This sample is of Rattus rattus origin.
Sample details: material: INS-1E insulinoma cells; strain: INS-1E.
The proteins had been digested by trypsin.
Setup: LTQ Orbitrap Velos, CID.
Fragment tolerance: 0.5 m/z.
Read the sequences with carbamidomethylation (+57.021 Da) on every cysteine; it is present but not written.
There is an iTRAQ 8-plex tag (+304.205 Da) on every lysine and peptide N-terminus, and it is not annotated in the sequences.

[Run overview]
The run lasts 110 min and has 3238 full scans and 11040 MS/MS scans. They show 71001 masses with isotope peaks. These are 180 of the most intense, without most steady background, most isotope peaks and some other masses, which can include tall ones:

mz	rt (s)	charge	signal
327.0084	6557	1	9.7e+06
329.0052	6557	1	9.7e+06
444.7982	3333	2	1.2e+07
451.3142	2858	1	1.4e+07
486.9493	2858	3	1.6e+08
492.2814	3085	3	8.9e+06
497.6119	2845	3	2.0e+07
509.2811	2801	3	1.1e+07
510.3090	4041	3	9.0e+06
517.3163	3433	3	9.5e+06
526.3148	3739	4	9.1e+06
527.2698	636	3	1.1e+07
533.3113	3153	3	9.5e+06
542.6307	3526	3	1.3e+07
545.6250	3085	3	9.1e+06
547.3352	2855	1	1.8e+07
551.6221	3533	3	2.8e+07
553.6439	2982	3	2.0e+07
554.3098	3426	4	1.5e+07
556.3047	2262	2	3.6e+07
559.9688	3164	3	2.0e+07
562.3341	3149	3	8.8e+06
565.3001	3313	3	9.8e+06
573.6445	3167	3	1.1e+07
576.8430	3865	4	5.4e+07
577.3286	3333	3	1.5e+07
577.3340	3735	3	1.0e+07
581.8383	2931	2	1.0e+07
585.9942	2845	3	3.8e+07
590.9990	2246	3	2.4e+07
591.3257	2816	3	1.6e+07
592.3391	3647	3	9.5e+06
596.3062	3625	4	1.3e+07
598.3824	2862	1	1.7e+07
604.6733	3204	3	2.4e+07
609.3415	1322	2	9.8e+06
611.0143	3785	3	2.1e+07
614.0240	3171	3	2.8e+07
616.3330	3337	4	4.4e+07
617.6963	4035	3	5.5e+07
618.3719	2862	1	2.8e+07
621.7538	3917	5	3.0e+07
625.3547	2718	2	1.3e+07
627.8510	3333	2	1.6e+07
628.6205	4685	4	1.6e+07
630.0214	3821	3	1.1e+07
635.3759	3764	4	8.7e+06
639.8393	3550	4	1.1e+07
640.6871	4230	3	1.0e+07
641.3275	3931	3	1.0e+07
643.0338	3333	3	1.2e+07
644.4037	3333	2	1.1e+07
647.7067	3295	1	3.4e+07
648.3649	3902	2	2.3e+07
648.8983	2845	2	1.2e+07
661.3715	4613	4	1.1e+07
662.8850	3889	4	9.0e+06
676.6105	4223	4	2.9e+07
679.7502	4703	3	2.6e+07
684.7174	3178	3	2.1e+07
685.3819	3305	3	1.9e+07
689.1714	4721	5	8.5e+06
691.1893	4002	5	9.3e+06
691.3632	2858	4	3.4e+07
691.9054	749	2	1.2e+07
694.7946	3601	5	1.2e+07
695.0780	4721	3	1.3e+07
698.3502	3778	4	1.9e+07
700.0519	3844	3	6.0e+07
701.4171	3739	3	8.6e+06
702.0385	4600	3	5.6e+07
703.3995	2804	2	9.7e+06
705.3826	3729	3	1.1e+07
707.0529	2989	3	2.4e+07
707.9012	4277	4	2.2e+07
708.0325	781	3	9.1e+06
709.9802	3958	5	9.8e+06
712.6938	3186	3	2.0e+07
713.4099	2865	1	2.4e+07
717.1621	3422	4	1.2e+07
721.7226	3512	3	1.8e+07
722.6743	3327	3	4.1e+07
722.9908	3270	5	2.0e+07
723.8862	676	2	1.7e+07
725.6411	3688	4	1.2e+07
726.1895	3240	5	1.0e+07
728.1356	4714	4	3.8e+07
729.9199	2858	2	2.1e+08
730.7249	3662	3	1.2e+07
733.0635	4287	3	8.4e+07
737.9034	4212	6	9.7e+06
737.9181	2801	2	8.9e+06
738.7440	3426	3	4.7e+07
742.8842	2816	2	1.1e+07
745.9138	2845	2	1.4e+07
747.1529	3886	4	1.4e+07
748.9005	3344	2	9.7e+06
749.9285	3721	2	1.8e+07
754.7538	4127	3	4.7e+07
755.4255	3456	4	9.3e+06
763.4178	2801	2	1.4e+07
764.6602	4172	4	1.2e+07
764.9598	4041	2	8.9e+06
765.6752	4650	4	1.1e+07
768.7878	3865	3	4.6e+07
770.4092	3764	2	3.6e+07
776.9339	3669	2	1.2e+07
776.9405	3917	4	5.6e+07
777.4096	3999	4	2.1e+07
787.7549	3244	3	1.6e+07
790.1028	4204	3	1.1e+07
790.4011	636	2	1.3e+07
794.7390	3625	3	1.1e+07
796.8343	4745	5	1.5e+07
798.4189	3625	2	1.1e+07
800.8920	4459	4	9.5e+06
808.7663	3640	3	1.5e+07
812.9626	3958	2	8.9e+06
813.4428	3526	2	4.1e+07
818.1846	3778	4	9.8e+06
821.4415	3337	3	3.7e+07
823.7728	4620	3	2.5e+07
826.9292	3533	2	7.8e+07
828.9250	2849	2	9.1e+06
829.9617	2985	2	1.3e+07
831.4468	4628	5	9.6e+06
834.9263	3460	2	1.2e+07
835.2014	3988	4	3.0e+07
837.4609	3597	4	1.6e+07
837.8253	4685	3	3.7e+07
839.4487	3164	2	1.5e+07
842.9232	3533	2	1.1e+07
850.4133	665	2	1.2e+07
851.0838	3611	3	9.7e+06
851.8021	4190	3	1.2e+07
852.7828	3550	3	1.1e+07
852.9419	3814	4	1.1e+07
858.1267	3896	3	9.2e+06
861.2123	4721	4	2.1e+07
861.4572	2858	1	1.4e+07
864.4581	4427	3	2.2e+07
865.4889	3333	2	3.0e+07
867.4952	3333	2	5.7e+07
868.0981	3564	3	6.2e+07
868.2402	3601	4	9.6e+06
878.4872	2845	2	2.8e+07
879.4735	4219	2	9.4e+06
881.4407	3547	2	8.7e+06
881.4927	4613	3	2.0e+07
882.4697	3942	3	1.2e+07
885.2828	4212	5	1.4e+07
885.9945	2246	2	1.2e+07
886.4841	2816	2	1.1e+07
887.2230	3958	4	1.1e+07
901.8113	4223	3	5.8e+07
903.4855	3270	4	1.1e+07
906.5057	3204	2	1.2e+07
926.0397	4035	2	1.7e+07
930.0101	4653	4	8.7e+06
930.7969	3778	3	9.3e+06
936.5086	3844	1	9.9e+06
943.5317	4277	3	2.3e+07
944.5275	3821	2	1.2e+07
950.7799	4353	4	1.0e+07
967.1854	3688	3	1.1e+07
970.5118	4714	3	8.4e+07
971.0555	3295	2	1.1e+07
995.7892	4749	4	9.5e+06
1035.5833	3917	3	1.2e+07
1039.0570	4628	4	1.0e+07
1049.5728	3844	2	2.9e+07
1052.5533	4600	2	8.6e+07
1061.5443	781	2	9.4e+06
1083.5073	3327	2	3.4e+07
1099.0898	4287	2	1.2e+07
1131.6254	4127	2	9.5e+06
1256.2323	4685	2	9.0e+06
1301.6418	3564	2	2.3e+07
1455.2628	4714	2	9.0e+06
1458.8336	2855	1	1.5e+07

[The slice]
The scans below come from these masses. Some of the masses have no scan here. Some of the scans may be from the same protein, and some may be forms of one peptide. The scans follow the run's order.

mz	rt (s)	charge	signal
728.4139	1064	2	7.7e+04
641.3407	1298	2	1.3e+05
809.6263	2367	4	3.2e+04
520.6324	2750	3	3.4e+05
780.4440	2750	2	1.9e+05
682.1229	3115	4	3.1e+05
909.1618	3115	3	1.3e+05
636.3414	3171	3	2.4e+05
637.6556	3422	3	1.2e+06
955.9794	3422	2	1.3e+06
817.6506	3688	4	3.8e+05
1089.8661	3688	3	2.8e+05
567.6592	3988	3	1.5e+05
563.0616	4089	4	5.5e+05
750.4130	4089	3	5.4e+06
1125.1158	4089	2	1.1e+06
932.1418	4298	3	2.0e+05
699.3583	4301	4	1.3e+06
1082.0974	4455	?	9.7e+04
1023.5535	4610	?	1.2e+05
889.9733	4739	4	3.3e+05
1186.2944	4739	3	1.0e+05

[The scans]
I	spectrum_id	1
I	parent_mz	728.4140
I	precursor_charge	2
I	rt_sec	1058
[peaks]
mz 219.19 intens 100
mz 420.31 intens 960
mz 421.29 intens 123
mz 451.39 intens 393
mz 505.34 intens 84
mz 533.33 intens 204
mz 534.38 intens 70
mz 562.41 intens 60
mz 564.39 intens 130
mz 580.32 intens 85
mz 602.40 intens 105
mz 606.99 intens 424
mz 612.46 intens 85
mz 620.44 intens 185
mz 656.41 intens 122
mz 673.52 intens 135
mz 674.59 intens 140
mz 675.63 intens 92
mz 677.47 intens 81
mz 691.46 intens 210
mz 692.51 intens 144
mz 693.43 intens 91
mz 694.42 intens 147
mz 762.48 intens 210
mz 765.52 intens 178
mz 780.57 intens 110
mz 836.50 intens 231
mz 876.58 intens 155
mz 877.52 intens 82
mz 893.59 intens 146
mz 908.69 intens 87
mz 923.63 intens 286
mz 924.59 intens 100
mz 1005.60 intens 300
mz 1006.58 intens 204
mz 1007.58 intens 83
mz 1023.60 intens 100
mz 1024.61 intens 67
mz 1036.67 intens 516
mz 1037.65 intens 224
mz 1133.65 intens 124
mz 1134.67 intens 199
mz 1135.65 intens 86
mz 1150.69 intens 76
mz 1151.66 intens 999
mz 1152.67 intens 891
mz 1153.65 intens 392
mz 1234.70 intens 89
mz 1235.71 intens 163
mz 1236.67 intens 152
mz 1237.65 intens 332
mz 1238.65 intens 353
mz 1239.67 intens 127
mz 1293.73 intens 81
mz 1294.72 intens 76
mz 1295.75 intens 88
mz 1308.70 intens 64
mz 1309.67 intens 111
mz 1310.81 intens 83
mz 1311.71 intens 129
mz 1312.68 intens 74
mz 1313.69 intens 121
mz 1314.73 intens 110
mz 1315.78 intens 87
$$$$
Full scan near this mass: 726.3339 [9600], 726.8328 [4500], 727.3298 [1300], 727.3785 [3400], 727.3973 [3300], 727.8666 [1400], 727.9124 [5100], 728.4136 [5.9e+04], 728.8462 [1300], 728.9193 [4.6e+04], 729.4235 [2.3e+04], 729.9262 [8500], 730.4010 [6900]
ID: DLSAANEK
How sure: firm
Protein: Leucine rich repeat containing 45 (Lrrc45, A0A0G2K878, Rattus norvegicus)
Peak assignments:
| m/z | ion |
|---|---|
| 420.31 | b1 |
| 1036.67 | y7 |
| 451.39 | y1 |
| 1005.60 | b7 |
| 923.63 | y6 |
| 836.50 | y5 |
| 1037.65 | y7 13C |
| 691.46 | b4 |
| 762.48 | b5 |
| 1006.58 | b7 13C |
| 533.33 | b2 |
| 620.44 | b3 |
| 765.52 | y4 |
| 876.58 | b6 |
| 694.42 | y3 |
| 673.52 | b4-H2O |
| 421.29 | b1 13C |
| 602.40 | b3-H2O |
| 924.59 | y6 13C |
| 580.32 | y2 |
| 505.34 | a2 |
| 877.52 | b6 13C |
| 677.47 | y3-NH3 |
| 534.38 | b2 13C |
| 562.41 | y2-H2O |

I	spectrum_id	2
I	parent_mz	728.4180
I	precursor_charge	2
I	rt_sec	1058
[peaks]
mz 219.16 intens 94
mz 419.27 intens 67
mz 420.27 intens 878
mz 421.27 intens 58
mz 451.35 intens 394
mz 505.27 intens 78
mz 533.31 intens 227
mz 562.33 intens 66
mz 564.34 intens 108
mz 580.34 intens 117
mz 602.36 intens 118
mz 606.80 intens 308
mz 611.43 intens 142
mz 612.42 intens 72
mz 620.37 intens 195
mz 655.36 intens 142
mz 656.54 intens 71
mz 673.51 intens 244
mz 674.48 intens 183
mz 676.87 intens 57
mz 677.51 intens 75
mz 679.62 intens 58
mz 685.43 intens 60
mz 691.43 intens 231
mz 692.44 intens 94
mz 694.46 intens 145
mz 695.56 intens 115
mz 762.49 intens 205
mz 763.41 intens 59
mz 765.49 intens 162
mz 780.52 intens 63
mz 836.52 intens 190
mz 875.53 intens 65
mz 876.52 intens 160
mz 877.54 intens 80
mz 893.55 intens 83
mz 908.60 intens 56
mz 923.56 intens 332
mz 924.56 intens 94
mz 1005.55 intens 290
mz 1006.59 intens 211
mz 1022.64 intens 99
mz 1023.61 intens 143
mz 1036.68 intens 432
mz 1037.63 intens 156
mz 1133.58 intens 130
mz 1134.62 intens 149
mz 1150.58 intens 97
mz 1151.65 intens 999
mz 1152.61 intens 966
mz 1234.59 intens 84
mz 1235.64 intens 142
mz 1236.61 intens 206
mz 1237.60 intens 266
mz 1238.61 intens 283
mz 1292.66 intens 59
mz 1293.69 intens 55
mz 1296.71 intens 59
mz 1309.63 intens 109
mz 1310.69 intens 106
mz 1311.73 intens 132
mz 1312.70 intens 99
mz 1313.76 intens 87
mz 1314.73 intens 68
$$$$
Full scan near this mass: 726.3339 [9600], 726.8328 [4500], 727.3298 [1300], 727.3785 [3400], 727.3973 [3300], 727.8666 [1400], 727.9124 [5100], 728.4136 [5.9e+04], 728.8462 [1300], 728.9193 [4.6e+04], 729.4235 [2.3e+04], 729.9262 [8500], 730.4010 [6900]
Same precursor as scan 1 and at about the same time. Recurring here: that scan's b7, y1, y2, y3, y4, y5, y6 and y7.
ID: DLSAANEK
How sure: firm
Protein: Leucine rich repeat containing 45 (Lrrc45, A0A0G2K878, Rattus norvegicus)
Peak assignments:
| m/z | ion |
|---|---|
| 420.27 | b1 |
| 1036.68 | y7 |
| 451.35 | y1 |
| 923.56 | y6 |
| 1005.55 | b7 |
| 673.51 | b4-H2O |
| 691.43 | b4 |
| 533.31 | b2 |
| 1006.59 | b7 13C |
| 762.49 | b5 |
| 620.37 | b3 |
| 836.52 | y5 |
| 765.49 | y4 |
| 876.52 | b6 |
| 1037.63 | y7 13C |
| 694.46 | y3 |
| 602.36 | b3-H2O |
| 580.34 | y2 |
| 692.44 | b4 13C |
| 924.56 | y6 13C |
| 877.54 | b6 13C |
| 505.27 | a2 |
| 677.51 | y3-NH3 |
| 562.33 | y2-H2O |
| 763.41 | b5 13C |
| 421.27 | b1 13C |

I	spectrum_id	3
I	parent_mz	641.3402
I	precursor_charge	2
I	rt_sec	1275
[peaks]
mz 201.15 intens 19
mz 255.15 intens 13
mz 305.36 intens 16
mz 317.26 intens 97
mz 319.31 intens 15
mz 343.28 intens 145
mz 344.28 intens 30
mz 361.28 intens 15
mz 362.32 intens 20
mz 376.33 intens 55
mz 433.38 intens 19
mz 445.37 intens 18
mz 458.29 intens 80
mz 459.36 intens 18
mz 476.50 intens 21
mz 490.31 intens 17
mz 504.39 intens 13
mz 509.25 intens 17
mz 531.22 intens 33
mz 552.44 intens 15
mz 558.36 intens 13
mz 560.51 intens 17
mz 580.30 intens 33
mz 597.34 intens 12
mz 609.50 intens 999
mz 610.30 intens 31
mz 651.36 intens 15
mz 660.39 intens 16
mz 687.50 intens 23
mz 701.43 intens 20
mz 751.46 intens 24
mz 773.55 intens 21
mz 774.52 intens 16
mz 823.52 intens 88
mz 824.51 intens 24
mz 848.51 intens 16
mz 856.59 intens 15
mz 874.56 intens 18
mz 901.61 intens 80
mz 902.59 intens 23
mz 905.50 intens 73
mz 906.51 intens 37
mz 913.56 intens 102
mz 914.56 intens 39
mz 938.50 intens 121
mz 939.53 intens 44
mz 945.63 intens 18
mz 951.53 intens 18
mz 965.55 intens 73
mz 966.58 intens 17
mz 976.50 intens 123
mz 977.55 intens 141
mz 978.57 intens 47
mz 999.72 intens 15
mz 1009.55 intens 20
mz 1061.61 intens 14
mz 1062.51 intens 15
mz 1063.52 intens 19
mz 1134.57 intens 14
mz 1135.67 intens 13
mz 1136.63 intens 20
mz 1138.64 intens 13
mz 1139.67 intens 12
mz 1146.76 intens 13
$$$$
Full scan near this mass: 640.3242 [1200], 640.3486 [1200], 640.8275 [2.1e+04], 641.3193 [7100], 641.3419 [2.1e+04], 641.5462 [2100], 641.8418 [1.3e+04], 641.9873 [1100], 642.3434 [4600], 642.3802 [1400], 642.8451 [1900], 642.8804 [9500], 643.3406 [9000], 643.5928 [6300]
ID: GM[Oxidation]IEVDAAR
How sure: good
Protein: Serine/threonine-protein kinase BRSK2 (Brsk2, D3ZML2, Rattus norvegicus)
Peak assignments:
| m/z | ion |
|---|---|
| 317.26 | y3 |
| 965.55 | b6 |
| 531.22 | y5 |
| 751.46 | b4 |
| 773.55 | y7 |
| 966.58 | b6 13C |

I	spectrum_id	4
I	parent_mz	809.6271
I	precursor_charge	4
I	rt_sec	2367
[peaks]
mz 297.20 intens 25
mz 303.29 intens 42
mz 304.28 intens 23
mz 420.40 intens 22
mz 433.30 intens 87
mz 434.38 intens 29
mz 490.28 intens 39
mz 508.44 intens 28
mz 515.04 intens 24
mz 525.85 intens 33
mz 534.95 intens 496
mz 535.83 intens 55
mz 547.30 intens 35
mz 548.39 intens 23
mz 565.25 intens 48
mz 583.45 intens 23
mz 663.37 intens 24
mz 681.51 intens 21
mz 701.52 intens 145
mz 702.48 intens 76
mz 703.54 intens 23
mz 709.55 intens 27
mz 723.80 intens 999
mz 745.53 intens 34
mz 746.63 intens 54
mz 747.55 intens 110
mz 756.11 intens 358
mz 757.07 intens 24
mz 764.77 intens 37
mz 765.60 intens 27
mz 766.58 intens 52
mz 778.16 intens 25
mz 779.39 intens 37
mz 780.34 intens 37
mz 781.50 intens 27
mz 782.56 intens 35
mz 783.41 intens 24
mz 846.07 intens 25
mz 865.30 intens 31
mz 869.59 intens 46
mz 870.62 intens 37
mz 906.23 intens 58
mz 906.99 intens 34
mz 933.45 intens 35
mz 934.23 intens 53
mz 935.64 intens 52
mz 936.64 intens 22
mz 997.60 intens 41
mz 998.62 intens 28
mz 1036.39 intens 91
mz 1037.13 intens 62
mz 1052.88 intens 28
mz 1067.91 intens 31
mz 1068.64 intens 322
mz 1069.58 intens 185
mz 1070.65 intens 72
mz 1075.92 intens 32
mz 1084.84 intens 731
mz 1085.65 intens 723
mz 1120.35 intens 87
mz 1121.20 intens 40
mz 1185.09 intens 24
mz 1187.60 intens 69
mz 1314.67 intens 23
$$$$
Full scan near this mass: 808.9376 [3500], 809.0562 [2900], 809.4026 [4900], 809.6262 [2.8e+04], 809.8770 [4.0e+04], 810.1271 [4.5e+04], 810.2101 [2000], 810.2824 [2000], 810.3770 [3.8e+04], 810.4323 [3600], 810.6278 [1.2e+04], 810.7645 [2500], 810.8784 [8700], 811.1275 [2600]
ID: QGPGGPAQAPPYP[Oxidation]GMNRTDDMM[Dioxidation]VPDQR
How sure: speculative
Alternatives: QGPGGPAQAPPYPGM[Oxidation]NRTDDM[Dioxidation]MVPDQR (speculative); QGPGGPAQAPPYPGMNRTDDM[Oxidation]M[Dioxidation]VPDQR (speculative); QGPGGPAQAPPYPGM[Oxidation]NRTDDMM[Dioxidation]VPDQR (speculative)
The site of the modification is ambiguous.
Protein: AT-rich interaction domain 1B (Arid1b, A0ABK0M6J6, Rattus norvegicus), if the peptide is right
Peak assignments (first sequence):
| m/z | ion |
|---|---|
| 723.80 | y18 3+ |
| 1084.84 | y18 2+ |
| 534.95 | b9 2+ |
| 1068.64 | b9 |
| 1069.58 | b9 13C |
| 701.52 | b5 |
| 1036.39 | y17 2+ |
| 433.30 | b1 |
| 1120.35 | y19 2+ |
| 702.48 | b5 13C |
| 869.59 | b7 |
| 303.29 | y2 |
| 997.60 | b8 |
| 434.38 | b1 13C |
| 998.62 | b8 13C |

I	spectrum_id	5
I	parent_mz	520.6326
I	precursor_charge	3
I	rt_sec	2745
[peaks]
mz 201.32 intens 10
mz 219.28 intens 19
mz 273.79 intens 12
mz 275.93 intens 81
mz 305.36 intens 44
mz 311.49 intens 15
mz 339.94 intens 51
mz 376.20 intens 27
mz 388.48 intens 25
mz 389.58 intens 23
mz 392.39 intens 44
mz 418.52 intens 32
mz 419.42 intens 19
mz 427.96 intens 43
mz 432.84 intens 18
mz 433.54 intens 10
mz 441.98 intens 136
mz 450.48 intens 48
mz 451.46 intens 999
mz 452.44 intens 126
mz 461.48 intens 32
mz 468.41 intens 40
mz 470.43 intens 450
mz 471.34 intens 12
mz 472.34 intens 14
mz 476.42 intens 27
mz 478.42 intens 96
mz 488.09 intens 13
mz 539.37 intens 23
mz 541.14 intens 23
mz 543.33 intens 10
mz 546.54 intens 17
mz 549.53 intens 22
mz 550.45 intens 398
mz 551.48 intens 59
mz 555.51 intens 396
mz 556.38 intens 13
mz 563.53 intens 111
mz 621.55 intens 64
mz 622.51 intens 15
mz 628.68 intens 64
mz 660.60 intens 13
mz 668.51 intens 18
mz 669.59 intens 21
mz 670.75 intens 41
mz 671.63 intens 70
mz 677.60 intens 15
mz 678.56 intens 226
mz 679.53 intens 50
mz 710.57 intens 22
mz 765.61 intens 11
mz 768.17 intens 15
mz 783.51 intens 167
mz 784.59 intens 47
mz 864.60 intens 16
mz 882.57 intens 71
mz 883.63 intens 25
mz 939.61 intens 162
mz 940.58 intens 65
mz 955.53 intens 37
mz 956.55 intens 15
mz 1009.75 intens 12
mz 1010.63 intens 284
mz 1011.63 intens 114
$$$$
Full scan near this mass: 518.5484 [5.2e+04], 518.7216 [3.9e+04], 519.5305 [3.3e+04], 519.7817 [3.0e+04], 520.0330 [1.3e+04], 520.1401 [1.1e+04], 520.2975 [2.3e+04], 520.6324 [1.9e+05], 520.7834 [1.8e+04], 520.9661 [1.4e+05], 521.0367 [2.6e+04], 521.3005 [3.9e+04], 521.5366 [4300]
ID: YAEDVGAVK
How sure: firm
Protein: CWC25 spliceosome-associated protein homolog (Cwc25, A0A8I5ZK98, Rattus norvegicus)
Peak assignments:
| m/z | ion |
|---|---|
| 451.46 | y1 |
| 470.43 | b6 2+ |
| 550.45 | y2 |
| 555.51 | b8 2+ |
| 1010.63 | b7 |
| 678.56 | y4 |
| 783.51 | b4 |
| 939.61 | b6 |
| 441.98 | b5 2+ |
| 452.44 | y1 13C |
| 1011.63 | b7 13C |
| 275.93 | y2 2+ |
| 882.57 | b5 |
| 940.58 | b6 13C |
| 621.55 | y3 |
| 551.48 | y2 13C |
| 339.94 | y4 2+ |
| 679.53 | y4 13C |
| 784.59 | b4 13C |
| 392.39 | b4 2+ |
| 468.41 | b1 |
| 461.48 | b6-H2O 2+ |
| 883.63 | b5 13C |
| 539.37 | b2 |
| 622.51 | y3 13C |

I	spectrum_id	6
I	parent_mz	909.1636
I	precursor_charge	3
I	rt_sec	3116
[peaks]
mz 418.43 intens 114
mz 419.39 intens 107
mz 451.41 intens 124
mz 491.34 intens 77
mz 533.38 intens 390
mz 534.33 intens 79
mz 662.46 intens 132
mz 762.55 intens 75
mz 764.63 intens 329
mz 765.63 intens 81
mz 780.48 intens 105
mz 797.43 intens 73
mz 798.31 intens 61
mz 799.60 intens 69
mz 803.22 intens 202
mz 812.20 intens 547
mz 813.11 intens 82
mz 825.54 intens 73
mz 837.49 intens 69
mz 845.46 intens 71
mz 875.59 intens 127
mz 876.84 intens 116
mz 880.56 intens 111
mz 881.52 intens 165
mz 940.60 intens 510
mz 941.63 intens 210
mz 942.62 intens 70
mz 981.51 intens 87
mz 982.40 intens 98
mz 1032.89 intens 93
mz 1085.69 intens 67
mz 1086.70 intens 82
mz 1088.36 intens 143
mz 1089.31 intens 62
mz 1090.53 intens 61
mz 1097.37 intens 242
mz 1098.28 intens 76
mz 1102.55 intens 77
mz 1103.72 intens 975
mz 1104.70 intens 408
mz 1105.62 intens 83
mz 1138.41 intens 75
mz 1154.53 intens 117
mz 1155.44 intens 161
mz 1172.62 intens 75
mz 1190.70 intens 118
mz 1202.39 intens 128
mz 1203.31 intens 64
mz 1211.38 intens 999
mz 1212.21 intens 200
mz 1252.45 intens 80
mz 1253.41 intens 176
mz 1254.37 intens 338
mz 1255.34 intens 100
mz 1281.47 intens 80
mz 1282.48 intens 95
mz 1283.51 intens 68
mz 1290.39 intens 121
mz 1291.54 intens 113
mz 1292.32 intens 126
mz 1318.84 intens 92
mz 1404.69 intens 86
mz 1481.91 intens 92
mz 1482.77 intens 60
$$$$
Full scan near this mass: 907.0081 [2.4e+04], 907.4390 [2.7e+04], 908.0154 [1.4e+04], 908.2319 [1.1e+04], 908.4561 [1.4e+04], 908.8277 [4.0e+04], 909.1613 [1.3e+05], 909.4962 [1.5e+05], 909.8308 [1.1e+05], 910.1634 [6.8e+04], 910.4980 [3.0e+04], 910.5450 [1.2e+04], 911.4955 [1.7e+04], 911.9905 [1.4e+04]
ID: IDEYDYSKPIEGQQK
How sure: firm
Protein: Succinate dehydrogenase [ubiquinone] flavoprotein subunit, mitochondrial (Sdha, Q920L2, Rattus norvegicus)
Peak assignments:
| m/z | ion |
|---|---|
| 1103.72 | y7 |
| 812.20 | y9 2+ or b8 2+ |
| 940.60 | b5 |
| 1104.70 | y7 13C |
| 533.38 | b2 |
| 764.63 | y4 |
| 1097.37 | y13 2+ |
| 941.63 | b5 13C |
| 803.22 | b8-H2O 2+ or y9-H2O 2+ |
| 1088.36 | y13-H2O 2+ |
| 662.46 | b3 |
| 875.59 | y5-H2O |
| 451.41 | y1 |
| 1190.70 | b7 |
| 1154.53 | y14 2+ |
| 418.43 | b1 |
| 1032.89 | y12 2+ |
| 981.51 | b11 2+ |
| 1086.70 | y7-NH3 |
| 765.63 | y4 13C |
| 534.33 | b2 13C |
| 1138.41 | b14 2+ |
| 1172.62 | b7-H2O |
| 825.54 | b4 |

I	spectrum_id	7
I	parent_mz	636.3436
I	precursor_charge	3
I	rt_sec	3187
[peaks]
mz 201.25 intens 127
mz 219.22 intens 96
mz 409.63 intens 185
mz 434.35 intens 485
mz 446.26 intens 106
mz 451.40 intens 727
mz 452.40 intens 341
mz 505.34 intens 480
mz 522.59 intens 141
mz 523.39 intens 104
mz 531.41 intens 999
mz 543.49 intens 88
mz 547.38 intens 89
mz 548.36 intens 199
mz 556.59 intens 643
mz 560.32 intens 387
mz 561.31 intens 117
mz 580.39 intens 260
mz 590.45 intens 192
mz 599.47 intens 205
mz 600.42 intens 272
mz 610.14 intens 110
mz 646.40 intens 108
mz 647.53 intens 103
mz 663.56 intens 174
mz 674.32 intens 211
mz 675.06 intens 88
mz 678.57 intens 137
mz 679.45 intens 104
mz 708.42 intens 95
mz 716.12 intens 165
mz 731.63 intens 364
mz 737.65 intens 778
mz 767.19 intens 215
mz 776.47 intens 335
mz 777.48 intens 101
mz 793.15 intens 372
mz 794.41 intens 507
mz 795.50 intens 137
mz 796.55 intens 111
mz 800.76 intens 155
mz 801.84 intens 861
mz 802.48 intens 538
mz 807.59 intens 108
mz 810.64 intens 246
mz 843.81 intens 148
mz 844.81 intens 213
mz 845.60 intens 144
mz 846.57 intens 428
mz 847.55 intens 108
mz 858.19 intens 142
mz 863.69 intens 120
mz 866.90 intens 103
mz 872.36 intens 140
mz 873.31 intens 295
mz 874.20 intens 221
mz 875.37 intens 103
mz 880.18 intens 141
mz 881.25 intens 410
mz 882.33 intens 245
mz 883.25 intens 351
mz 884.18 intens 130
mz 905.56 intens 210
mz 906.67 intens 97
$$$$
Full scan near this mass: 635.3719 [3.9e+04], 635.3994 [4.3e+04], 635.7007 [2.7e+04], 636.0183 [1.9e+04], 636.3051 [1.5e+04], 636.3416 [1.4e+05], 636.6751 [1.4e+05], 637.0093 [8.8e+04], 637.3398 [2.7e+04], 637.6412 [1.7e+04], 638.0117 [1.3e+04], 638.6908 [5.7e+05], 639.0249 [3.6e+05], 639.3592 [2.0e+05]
ID: EALLDRESENASLR
How sure: firm
Protein: Leucine rich repeat containing 45 (Lrrc45, A0A0G2K878, Rattus norvegicus)
Peak assignments:
| m/z | ion |
|---|---|
| 531.41 | y9 2+ |
| 737.65 | y13 2+ |
| 434.35 | b1 |
| 505.34 | b2 |
| 846.57 | b5 |
| 560.32 | y5 |
| 731.63 | b10 2+ or b4 |
| 776.47 | y7 |
| 600.42 | b3-H2O |
| 810.64 | b12 2+ |
| 767.19 | b11 2+ |
| 905.56 | y8 |
| 590.45 | a3 |
| 858.19 | b13-H2O 2+ |
| 561.31 | y5 13C |
| 610.14 | b8 2+ |
| 847.55 | b5 13C |
| 446.26 | y4 |
| 777.48 | y7 13C |
| 906.67 | y8 13C |

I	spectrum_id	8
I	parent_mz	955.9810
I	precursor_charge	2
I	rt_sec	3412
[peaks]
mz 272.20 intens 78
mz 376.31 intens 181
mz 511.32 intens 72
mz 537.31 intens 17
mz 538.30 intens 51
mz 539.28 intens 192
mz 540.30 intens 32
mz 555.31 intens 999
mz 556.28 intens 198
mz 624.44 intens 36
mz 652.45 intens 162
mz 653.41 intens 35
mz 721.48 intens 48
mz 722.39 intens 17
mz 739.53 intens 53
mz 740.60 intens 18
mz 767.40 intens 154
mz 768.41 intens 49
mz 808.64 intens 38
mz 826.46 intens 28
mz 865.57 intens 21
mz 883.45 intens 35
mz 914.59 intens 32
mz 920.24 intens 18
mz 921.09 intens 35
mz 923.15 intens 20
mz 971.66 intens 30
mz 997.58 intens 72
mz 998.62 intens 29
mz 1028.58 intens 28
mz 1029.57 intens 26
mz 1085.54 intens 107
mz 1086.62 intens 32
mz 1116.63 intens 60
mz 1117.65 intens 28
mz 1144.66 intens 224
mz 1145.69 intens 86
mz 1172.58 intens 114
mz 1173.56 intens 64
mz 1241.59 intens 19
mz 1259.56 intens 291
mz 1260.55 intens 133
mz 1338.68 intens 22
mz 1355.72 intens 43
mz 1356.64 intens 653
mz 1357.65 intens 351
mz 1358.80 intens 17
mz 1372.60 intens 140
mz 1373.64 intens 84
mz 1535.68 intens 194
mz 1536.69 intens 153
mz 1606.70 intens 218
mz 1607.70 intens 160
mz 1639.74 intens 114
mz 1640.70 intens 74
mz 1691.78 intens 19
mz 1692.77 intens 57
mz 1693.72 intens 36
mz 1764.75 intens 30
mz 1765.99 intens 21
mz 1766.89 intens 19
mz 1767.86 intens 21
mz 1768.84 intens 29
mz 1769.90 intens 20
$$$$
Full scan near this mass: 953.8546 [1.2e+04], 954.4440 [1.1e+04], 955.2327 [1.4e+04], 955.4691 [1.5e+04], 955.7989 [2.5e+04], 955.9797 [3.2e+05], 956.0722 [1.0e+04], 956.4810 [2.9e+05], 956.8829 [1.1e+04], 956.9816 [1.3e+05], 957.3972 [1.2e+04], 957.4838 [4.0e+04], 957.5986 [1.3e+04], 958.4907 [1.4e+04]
ID: AYLSSGGGFPDGPEPR
How sure: firm
Protein: Splicing regulator ARVCF (Arvcf, B4F7F3, Rattus norvegicus)
Peak assignments:
| m/z | ion |
|---|---|
| 555.31 | y5 |
| 1356.64 | b11 |
| 1357.65 | b11 13C |
| 1259.56 | y13 |
| 1144.66 | b9 |
| 556.28 | y5 13C |
| 1535.68 | y15 |
| 539.28 | b2 |
| 376.31 | b1 |
| 652.45 | b3 |
| 767.40 | y7 |
| 1536.69 | y15 13C |
| 1372.60 | y14 |
| 1260.55 | y13 13C |
| 1172.58 | y12 |
| 1639.74 | b14 |
| 1085.54 | y11 |
| 1145.69 | b9 13C |
| 1373.64 | y14 13C |
| 272.20 | y2 |
| 1640.70 | b14 13C |
| 997.58 | b8 |
| 511.32 | a2 |
| 1173.56 | y12 13C |
| 1116.63 | a9 |
| 739.53 | b4 |
| 538.30 | y5-NH3 |
| 721.48 | b4-H2O |
| 1355.72 | y14-NH3 |
| 624.44 | a3 |
| 883.45 | b6 |
| 1086.62 | y11 13C |
| 914.59 | y8 |
| 540.30 | b2 13C |
| 998.62 | b8 13C |
| 1028.58 | y10 |
| 826.46 | b5 |
| 1338.68 | b11-H2O |
| 865.57 | b6-H2O |
| 740.60 | b4 13C |
| 537.31 | y5-H2O |

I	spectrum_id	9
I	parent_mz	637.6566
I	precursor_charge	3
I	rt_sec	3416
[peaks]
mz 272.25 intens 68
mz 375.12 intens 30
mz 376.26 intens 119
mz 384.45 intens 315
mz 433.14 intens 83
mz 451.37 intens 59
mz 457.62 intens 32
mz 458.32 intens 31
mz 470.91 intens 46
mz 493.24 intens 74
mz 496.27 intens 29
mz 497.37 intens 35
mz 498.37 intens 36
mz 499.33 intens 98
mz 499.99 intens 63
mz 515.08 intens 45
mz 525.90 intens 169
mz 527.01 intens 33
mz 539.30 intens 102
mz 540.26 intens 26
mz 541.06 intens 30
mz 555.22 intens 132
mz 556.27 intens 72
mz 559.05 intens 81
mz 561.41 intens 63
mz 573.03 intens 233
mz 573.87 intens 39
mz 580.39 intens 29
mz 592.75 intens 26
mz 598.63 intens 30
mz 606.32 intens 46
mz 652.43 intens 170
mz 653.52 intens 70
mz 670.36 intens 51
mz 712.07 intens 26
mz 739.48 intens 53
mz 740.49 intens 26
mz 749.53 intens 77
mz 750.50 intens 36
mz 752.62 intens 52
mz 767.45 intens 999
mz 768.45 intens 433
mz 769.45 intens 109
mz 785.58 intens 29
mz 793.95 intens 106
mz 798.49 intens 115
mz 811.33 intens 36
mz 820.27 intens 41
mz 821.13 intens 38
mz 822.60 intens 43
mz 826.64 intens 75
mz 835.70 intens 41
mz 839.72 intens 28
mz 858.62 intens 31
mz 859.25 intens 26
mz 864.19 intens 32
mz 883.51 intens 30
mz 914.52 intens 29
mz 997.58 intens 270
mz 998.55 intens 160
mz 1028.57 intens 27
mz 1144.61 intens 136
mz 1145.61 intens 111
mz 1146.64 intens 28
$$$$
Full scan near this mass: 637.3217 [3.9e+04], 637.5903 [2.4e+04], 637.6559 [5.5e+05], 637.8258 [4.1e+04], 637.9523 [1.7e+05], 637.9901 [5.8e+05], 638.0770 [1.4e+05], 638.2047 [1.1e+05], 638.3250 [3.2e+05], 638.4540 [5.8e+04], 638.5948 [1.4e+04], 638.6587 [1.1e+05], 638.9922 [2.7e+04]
Same neutral mass as scan 8, at another charge and at about the same time. The peaks in common include scan 8's b6, b8, b9, y2, y5, y7, y8 and y10.
ID: AYLSSGGGFPDGPEPR
How sure: firm
Protein: Splicing regulator ARVCF (Arvcf, B4F7F3, Rattus norvegicus)
Peak assignments:
| m/z | ion |
|---|---|
| 767.45 | y7 |
| 384.45 | y7 2+ |
| 997.58 | b8 |
| 573.03 | b9 2+ |
| 652.43 | b3 |
| 998.55 | b8 13C |
| 1144.61 | b9 |
| 555.22 | y5 |
| 376.26 | b1 |
| 798.49 | a5 |
| 1145.61 | b9 13C |
| 539.30 | b2 |
| 499.33 | b8 2+ |
| 826.64 | b5 |
| 653.52 | b3 13C |
| 272.25 | y2 |
| 739.48 | b4 |
| 670.36 | y6 |
| 498.37 | y4 |
| 883.51 | b6 |
| 914.52 | y8 |
| 1028.57 | y10 |
| 740.49 | b4 13C |
| 540.26 | b2 13C |

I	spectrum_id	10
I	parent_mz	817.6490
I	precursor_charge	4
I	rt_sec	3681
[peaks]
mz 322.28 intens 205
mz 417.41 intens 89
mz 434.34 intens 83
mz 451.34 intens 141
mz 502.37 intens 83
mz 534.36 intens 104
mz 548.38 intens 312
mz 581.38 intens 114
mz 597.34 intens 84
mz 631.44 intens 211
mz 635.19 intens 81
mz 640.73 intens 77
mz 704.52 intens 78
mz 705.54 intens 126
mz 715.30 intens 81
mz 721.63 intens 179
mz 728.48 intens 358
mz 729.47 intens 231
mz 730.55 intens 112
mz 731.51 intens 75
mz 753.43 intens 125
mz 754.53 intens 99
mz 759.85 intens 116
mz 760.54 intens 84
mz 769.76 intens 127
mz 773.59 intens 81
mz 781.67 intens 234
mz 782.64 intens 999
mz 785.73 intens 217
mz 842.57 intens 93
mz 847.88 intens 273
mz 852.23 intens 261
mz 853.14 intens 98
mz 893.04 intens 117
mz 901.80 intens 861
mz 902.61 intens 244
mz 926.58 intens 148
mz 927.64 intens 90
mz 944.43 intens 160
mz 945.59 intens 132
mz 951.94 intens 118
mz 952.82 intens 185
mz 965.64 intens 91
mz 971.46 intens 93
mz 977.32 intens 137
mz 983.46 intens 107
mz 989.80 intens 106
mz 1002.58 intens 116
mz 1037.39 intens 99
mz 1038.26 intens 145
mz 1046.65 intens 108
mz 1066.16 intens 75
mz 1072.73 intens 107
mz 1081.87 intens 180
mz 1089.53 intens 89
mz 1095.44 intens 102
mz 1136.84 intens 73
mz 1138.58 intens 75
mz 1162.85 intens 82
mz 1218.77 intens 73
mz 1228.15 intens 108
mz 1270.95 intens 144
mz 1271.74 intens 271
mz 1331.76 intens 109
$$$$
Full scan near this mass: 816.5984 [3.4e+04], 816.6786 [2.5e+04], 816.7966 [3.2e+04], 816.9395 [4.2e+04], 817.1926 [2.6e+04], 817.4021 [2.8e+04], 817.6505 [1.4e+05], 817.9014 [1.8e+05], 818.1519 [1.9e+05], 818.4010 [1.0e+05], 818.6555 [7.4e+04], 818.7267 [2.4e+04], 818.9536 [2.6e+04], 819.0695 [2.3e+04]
ID: GQVTLYEHNNELVTGNSYESPPPDFR
How sure: good
Protein: Aladin WD repeat nucleoporin (Aaas, A0ABK0LBY3, Rattus norvegicus)
Peak assignments:
| m/z | ion |
|---|---|
| 901.80 | b13 2+ |
| 728.48 | y6 |
| 548.38 | b7 2+ |
| 852.23 | b12 2+ |
| 631.44 | y5 |
| 322.28 | y2 |
| 944.43 | y8 |
| 926.58 | y8-H2O |
| 1270.95 | b20 2+ |
| 951.94 | b14 2+ |
| 534.36 | y4 |
| 927.64 | y8-H2O 13C |
| 1089.53 | y9-H2O |
| 1162.85 | b18 2+ |

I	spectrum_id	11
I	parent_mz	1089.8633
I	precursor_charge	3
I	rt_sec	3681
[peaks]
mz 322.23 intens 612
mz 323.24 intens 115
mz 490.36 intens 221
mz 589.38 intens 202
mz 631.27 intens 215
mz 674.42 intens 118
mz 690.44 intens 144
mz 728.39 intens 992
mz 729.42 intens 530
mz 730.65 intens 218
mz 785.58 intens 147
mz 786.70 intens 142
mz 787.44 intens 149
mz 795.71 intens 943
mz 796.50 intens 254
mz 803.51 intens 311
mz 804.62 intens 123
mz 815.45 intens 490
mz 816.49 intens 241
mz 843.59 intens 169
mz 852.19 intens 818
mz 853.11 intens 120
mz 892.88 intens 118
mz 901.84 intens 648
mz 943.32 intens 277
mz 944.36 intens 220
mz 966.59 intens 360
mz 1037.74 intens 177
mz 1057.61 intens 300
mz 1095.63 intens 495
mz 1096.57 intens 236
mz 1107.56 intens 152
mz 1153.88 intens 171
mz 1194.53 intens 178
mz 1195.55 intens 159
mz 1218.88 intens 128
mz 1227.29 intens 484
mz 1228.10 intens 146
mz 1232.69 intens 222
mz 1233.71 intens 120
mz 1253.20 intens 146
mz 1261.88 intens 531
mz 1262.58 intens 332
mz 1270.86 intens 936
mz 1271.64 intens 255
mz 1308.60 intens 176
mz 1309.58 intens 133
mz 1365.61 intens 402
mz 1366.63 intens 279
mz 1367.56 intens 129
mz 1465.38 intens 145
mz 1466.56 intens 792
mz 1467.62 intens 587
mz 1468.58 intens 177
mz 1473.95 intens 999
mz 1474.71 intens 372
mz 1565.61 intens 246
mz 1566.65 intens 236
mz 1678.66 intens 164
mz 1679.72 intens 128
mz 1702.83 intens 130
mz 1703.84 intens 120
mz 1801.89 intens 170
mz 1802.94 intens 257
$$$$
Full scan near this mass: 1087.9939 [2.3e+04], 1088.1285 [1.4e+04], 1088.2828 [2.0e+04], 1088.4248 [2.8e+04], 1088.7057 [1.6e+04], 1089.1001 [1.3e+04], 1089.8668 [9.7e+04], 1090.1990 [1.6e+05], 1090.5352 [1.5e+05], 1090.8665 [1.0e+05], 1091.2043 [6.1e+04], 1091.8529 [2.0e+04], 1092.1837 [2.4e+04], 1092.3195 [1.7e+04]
The same neutral mass as scan 10, in a different charge state and at about the same time. The peaks in common include that scan's b12 2+, b13 2+, b20 2+, y2, y5 and y6.
ID: GQVTLYEHNNELVTGNSYESPPPDFR
How sure: firm
Protein: Aladin WD repeat nucleoporin (Aaas, A0ABK0LBY3, Rattus norvegicus)
Peak assignments:
| m/z | ion |
|---|---|
| 1473.95 | b24 2+ |
| 728.39 | y6 |
| 795.71 | b11 2+ |
| 1270.86 | b20 2+ |
| 852.19 | b12 2+ |
| 1466.56 | y13 |
| 901.84 | b13 2+ |
| 322.23 | y2 |
| 1467.62 | y13 13C |
| 729.42 | y6 13C |
| 1095.63 | b7 |
| 815.45 | y7 |
| 1227.29 | b19 2+ |
| 1365.61 | y12 |
| 966.59 | b6 |
| 803.51 | b5 |
| 1366.63 | y12 13C |
| 1565.61 | y14 |
| 816.49 | y7 13C |
| 1096.57 | b7 13C |
| 1566.65 | y14 13C |
| 1232.69 | b8 |
| 490.36 | b2 |
| 631.27 | y5 |
| 589.38 | b3 |
| 1194.53 | y10 |
| 1037.74 | b16 2+ |
| 1308.60 | y11 |
| 1801.89 | b13 |
| 1195.55 | y10 13C |
| 1107.56 | y9 |
| 785.58 | b5-H2O |
| 690.44 | b4 |
| 1309.58 | y11 13C |
| 1702.83 | b12 |
| 804.62 | b5 13C |
| 1703.84 | b12 13C |
| 1233.71 | b8 13C |

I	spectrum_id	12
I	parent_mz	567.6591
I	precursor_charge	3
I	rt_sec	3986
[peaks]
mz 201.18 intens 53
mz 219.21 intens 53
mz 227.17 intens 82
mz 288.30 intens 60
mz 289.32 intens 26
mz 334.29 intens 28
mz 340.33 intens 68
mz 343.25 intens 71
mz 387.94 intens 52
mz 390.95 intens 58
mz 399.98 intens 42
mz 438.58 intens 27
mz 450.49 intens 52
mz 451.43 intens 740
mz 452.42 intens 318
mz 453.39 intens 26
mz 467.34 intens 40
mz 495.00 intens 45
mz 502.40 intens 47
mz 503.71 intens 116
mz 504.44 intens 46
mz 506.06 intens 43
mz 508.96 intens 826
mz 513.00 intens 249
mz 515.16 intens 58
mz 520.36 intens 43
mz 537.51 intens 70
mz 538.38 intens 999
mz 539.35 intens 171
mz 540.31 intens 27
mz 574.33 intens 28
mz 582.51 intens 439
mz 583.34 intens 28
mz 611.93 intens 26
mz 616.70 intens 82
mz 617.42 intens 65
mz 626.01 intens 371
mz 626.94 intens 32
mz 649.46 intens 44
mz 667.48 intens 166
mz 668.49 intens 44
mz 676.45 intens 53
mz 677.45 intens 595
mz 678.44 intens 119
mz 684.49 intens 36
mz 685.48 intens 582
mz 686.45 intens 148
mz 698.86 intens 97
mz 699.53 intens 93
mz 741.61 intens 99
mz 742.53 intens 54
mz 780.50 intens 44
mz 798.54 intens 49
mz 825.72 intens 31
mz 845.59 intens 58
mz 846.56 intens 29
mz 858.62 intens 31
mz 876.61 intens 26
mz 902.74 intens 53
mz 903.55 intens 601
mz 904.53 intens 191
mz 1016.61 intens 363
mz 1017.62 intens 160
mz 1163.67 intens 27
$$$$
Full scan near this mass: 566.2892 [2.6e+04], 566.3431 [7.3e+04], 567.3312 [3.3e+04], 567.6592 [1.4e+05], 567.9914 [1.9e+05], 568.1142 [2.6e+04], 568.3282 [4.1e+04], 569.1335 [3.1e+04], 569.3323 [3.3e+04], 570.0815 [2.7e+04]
ID: GSDLPELFSK
How sure: firm
Protein: BicC family RNA binding protein 1 (Bicc1, A0A0G2K0Y0, Rattus norvegicus)
Peak assignments:
| m/z | ion |
|---|---|
| 538.38 | y2 |
| 508.96 | b7 2+ |
| 451.43 | y1 |
| 903.55 | b6 |
| 677.45 | b4 |
| 685.48 | y3 |
| 582.51 | b8 2+ |
| 626.01 | b9 2+ |
| 1016.61 | b7 |
| 513.00 | y6 2+ |
| 904.53 | b6 13C |
| 539.35 | y2 13C |
| 667.48 | y3-H2O |
| 1017.62 | b7 13C |
| 686.45 | y3 13C |
| 678.44 | b4 13C |
| 343.25 | y3 2+ |
| 387.94 | b5 2+ |
| 798.54 | y4 |
| 649.46 | a4 |
| 780.50 | y4-H2O |
| 520.36 | y2-H2O |
| 334.29 | a1 |
| 1163.67 | b8 |

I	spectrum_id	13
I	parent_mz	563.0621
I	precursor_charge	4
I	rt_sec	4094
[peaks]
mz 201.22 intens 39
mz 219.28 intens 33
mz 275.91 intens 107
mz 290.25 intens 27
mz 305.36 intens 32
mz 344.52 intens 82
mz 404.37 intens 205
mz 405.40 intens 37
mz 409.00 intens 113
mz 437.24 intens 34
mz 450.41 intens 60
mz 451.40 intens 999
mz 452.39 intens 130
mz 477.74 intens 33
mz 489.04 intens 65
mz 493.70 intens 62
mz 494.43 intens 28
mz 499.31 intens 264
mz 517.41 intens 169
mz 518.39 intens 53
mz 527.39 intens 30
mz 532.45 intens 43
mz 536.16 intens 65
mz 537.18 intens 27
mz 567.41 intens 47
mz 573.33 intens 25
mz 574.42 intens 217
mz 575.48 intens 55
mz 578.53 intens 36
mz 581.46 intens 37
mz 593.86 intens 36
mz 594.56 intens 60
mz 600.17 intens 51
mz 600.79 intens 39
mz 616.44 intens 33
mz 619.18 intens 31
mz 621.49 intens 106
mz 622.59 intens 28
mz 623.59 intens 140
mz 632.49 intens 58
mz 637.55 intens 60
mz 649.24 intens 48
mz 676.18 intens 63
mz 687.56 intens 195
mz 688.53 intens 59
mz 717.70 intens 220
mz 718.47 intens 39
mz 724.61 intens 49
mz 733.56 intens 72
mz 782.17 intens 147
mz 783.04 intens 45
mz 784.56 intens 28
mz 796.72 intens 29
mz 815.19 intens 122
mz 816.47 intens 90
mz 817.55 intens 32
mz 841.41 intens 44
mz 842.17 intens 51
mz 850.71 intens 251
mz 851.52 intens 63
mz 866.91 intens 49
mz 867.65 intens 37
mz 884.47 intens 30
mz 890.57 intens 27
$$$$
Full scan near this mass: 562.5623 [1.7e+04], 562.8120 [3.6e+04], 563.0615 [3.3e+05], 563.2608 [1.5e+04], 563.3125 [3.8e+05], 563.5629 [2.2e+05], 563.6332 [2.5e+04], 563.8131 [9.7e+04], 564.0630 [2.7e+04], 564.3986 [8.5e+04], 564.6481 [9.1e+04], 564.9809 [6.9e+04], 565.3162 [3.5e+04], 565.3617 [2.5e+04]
ID: VIGIECSSISDYAVK
How sure: firm
Protein: Protein arginine N-methyltransferase 1 (Prmt1, Q63009, Rattus norvegicus)
Peak assignments:
| m/z | ion |
|---|---|
| 451.40 | y1 |
| 850.71 | b13 2+ |
| 717.70 | y10 2+ |
| 574.42 | b3 |
| 404.37 | b1 |
| 687.56 | b4 |
| 517.41 | b2 |
| 782.17 | y11 2+ |
| 623.59 | b9-H2O 2+ |
| 452.39 | y1 13C |
| 815.19 | b12 2+ |
| 409.00 | b5 2+ |
| 275.91 | y2 2+ |
| 621.49 | y3 |
| 816.47 | b5 |
| 344.52 | b4 2+ |
| 637.55 | y9 2+ |
| 688.53 | b4 13C |
| 575.48 | b3 13C |
| 518.39 | b2 13C |
| 405.40 | b1 13C |
| 593.86 | y8 2+ |
| 817.55 | b5 13C |
| 784.56 | y4 |
| 622.59 | y3 13C |

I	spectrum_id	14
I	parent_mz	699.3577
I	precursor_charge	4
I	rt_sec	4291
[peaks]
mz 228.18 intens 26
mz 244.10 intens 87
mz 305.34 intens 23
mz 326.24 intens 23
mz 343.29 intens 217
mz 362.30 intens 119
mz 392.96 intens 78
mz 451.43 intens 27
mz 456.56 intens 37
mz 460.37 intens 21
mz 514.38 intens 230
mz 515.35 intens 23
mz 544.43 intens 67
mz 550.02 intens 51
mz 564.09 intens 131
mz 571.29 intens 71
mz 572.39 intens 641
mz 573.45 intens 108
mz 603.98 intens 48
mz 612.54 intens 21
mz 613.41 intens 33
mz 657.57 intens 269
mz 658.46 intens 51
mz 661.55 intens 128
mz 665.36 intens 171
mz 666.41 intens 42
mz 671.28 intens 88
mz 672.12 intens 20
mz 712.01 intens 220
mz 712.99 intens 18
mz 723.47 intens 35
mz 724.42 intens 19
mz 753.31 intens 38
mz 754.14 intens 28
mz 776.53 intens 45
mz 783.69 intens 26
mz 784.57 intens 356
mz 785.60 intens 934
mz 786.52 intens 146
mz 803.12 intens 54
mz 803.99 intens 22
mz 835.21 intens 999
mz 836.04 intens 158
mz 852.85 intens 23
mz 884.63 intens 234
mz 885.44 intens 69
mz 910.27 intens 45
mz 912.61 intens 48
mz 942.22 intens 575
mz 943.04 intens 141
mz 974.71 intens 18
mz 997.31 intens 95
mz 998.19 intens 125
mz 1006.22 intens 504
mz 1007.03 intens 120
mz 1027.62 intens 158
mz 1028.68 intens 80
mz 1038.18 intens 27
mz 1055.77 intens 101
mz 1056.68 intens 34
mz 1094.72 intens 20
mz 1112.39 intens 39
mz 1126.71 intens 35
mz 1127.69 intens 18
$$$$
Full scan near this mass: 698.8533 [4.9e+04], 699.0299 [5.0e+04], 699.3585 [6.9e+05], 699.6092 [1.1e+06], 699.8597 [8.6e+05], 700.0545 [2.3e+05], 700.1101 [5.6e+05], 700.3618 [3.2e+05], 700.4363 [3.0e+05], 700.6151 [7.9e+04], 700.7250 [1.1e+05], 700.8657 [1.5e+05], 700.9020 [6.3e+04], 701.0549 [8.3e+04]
ID: GPLLVQDVVFTDEM[Oxidation]AHFDRER
How sure: firm
Protein: Catalase (Cat, P04762, Rattus norvegicus)
Peak assignments:
| m/z | ion |
|---|---|
| 835.21 | y13 2+ |
| 785.60 | y12 2+ |
| 572.39 | b3 |
| 942.22 | y15 2+ |
| 1006.22 | y16 2+ |
| 784.57 | b5 |
| 657.57 | a4 |
| 884.63 | y14 2+ or a6 |
| 514.38 | b7 2+ |
| 712.01 | y11 2+ |
| 343.29 | b4 2+ |
| 1027.62 | b7 |
| 564.09 | b8 2+ |
| 661.55 | y10 2+ |
| 362.30 | b1 |
| 573.45 | b3 13C |
| 1055.77 | y17 2+ |
| 671.28 | y16 3+ |
| 1028.68 | b7 13C |
| 544.43 | a3 |
| 912.61 | b6 |
| 603.98 | y9 2+ |
| 1126.71 | b8 |
| 460.37 | y3 |
| 1127.69 | b8 13C |

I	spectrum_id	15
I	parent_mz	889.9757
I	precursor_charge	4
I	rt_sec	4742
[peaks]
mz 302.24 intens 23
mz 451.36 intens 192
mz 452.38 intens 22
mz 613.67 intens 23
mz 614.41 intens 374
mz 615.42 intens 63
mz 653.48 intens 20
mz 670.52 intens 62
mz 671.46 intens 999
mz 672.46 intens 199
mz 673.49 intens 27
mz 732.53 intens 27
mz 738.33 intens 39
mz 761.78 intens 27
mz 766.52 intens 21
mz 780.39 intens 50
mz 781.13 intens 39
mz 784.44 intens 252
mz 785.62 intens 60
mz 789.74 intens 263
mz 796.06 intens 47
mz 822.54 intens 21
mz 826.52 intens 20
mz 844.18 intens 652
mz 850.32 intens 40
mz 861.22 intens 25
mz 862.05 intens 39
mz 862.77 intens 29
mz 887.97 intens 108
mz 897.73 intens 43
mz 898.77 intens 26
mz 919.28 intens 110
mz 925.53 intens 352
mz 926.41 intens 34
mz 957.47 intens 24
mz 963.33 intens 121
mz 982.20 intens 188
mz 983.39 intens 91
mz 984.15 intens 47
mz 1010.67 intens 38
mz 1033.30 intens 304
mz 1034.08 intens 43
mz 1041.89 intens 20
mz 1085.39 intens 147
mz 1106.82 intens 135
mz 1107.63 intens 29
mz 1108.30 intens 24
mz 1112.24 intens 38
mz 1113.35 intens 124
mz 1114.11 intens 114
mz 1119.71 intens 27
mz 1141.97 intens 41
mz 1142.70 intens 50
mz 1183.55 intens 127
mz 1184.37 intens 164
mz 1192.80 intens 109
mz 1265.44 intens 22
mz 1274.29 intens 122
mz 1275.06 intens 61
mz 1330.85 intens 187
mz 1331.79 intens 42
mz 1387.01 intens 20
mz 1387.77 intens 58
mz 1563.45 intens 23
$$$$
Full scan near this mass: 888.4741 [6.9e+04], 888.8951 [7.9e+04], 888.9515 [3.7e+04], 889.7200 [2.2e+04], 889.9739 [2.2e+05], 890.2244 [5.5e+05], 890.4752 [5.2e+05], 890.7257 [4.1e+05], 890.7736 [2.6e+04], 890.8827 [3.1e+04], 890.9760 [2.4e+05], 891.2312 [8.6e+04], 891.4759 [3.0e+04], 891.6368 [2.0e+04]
ID: EEIQDSLVGQRYNEVM[Oxidation]ATYLLLGYK
How sure: firm
Protein: Serine/threonine-protein kinase MARK2 (Mark2, O08679, Rattus norvegicus)
Peak assignments:
| m/z | ion |
|---|---|
| 671.46 | y3 |
| 614.41 | y2 |
| 1033.30 | b15 2+ |
| 784.44 | y4 |
| 672.46 | y3 13C |
| 451.36 | y1 |
| 1330.85 | b20 2+ |
| 1106.82 | b16 2+ |
| 1183.55 | b18-H2O 2+ |
| 1274.29 | b19 2+ |
| 919.28 | b13 2+ or b5 |
| 1192.80 | b18 2+ |
| 615.42 | y2 13C |
| 785.62 | y4 13C |
| 897.73 | y5 |
| 862.05 | b12 2+ |
| 1010.67 | y6 |
| 1119.71 | b7 |
| 898.77 | y5 13C |
| 861.22 | y12 2+ |
| 452.38 | y1 13C |
| 766.52 | y4-H2O |
| 653.48 | y3-H2O |

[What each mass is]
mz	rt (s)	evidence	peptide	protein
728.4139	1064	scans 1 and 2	DLSAANEK	Lrrc45
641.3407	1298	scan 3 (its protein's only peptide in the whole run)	GM[Oxidation]IEVDAAR	Brsk2 (rests on one peptide)
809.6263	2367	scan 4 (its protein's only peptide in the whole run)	QGPGGPAQAPPYP[Oxidation]GMNRTDDMM[Dioxidation]VPDQR (only a guess)	Arid1b, if the peptide is right (rests on one peptide)
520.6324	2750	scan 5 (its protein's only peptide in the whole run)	YAEDVGAVK	Cwc25 (rests on one peptide)
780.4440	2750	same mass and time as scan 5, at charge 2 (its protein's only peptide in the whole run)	YAEDVGAVK	Cwc25 (rests on one peptide)
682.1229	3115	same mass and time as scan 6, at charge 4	IDEYDYSKPIEGQQK	Sdha
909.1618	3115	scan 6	IDEYDYSKPIEGQQK	Sdha
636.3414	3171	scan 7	EALLDRESENASLR	Lrrc45
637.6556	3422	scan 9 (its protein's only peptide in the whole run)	AYLSSGGGFPDGPEPR	Arvcf (rests on one peptide)
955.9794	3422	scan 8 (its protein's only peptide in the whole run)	AYLSSGGGFPDGPEPR	Arvcf (rests on one peptide)
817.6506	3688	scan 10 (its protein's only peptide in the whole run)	GQVTLYEHNNELVTGNSYESPPPDFR	Aaas (rests on one peptide)
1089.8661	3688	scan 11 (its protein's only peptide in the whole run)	GQVTLYEHNNELVTGNSYESPPPDFR	Aaas (rests on one peptide)
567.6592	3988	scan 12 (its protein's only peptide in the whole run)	GSDLPELFSK	Bicc1 (rests on one peptide)
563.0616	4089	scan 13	VIGIECSSISDYAVK	Prmt1
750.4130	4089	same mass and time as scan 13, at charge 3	VIGIECSSISDYAVK	Prmt1
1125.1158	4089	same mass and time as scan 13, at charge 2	VIGIECSSISDYAVK	Prmt1
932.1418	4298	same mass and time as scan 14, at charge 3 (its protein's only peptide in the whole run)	GPLLVQDVVFTDEM[Oxidation]AHFDRER	Cat (rests on one peptide)
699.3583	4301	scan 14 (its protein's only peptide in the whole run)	GPLLVQDVVFTDEM[Oxidation]AHFDRER	Cat (rests on one peptide)
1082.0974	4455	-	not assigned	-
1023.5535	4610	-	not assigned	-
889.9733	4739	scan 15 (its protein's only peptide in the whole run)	EEIQDSLVGQRYNEVM[Oxidation]ATYLLLGYK	Mark2 (rests on one peptide)
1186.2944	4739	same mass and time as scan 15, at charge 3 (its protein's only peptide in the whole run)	EEIQDSLVGQRYNEVM[Oxidation]ATYLLLGYK	Mark2 (rests on one peptide)

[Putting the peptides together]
- Scans 1, 2 and 7: 2 peptides of Leucine rich repeat containing 45 (Lrrc45, A0A0G2K878, Rattus norvegicus). These scans cover residues 426-433 and 678-691 of its 735 residues.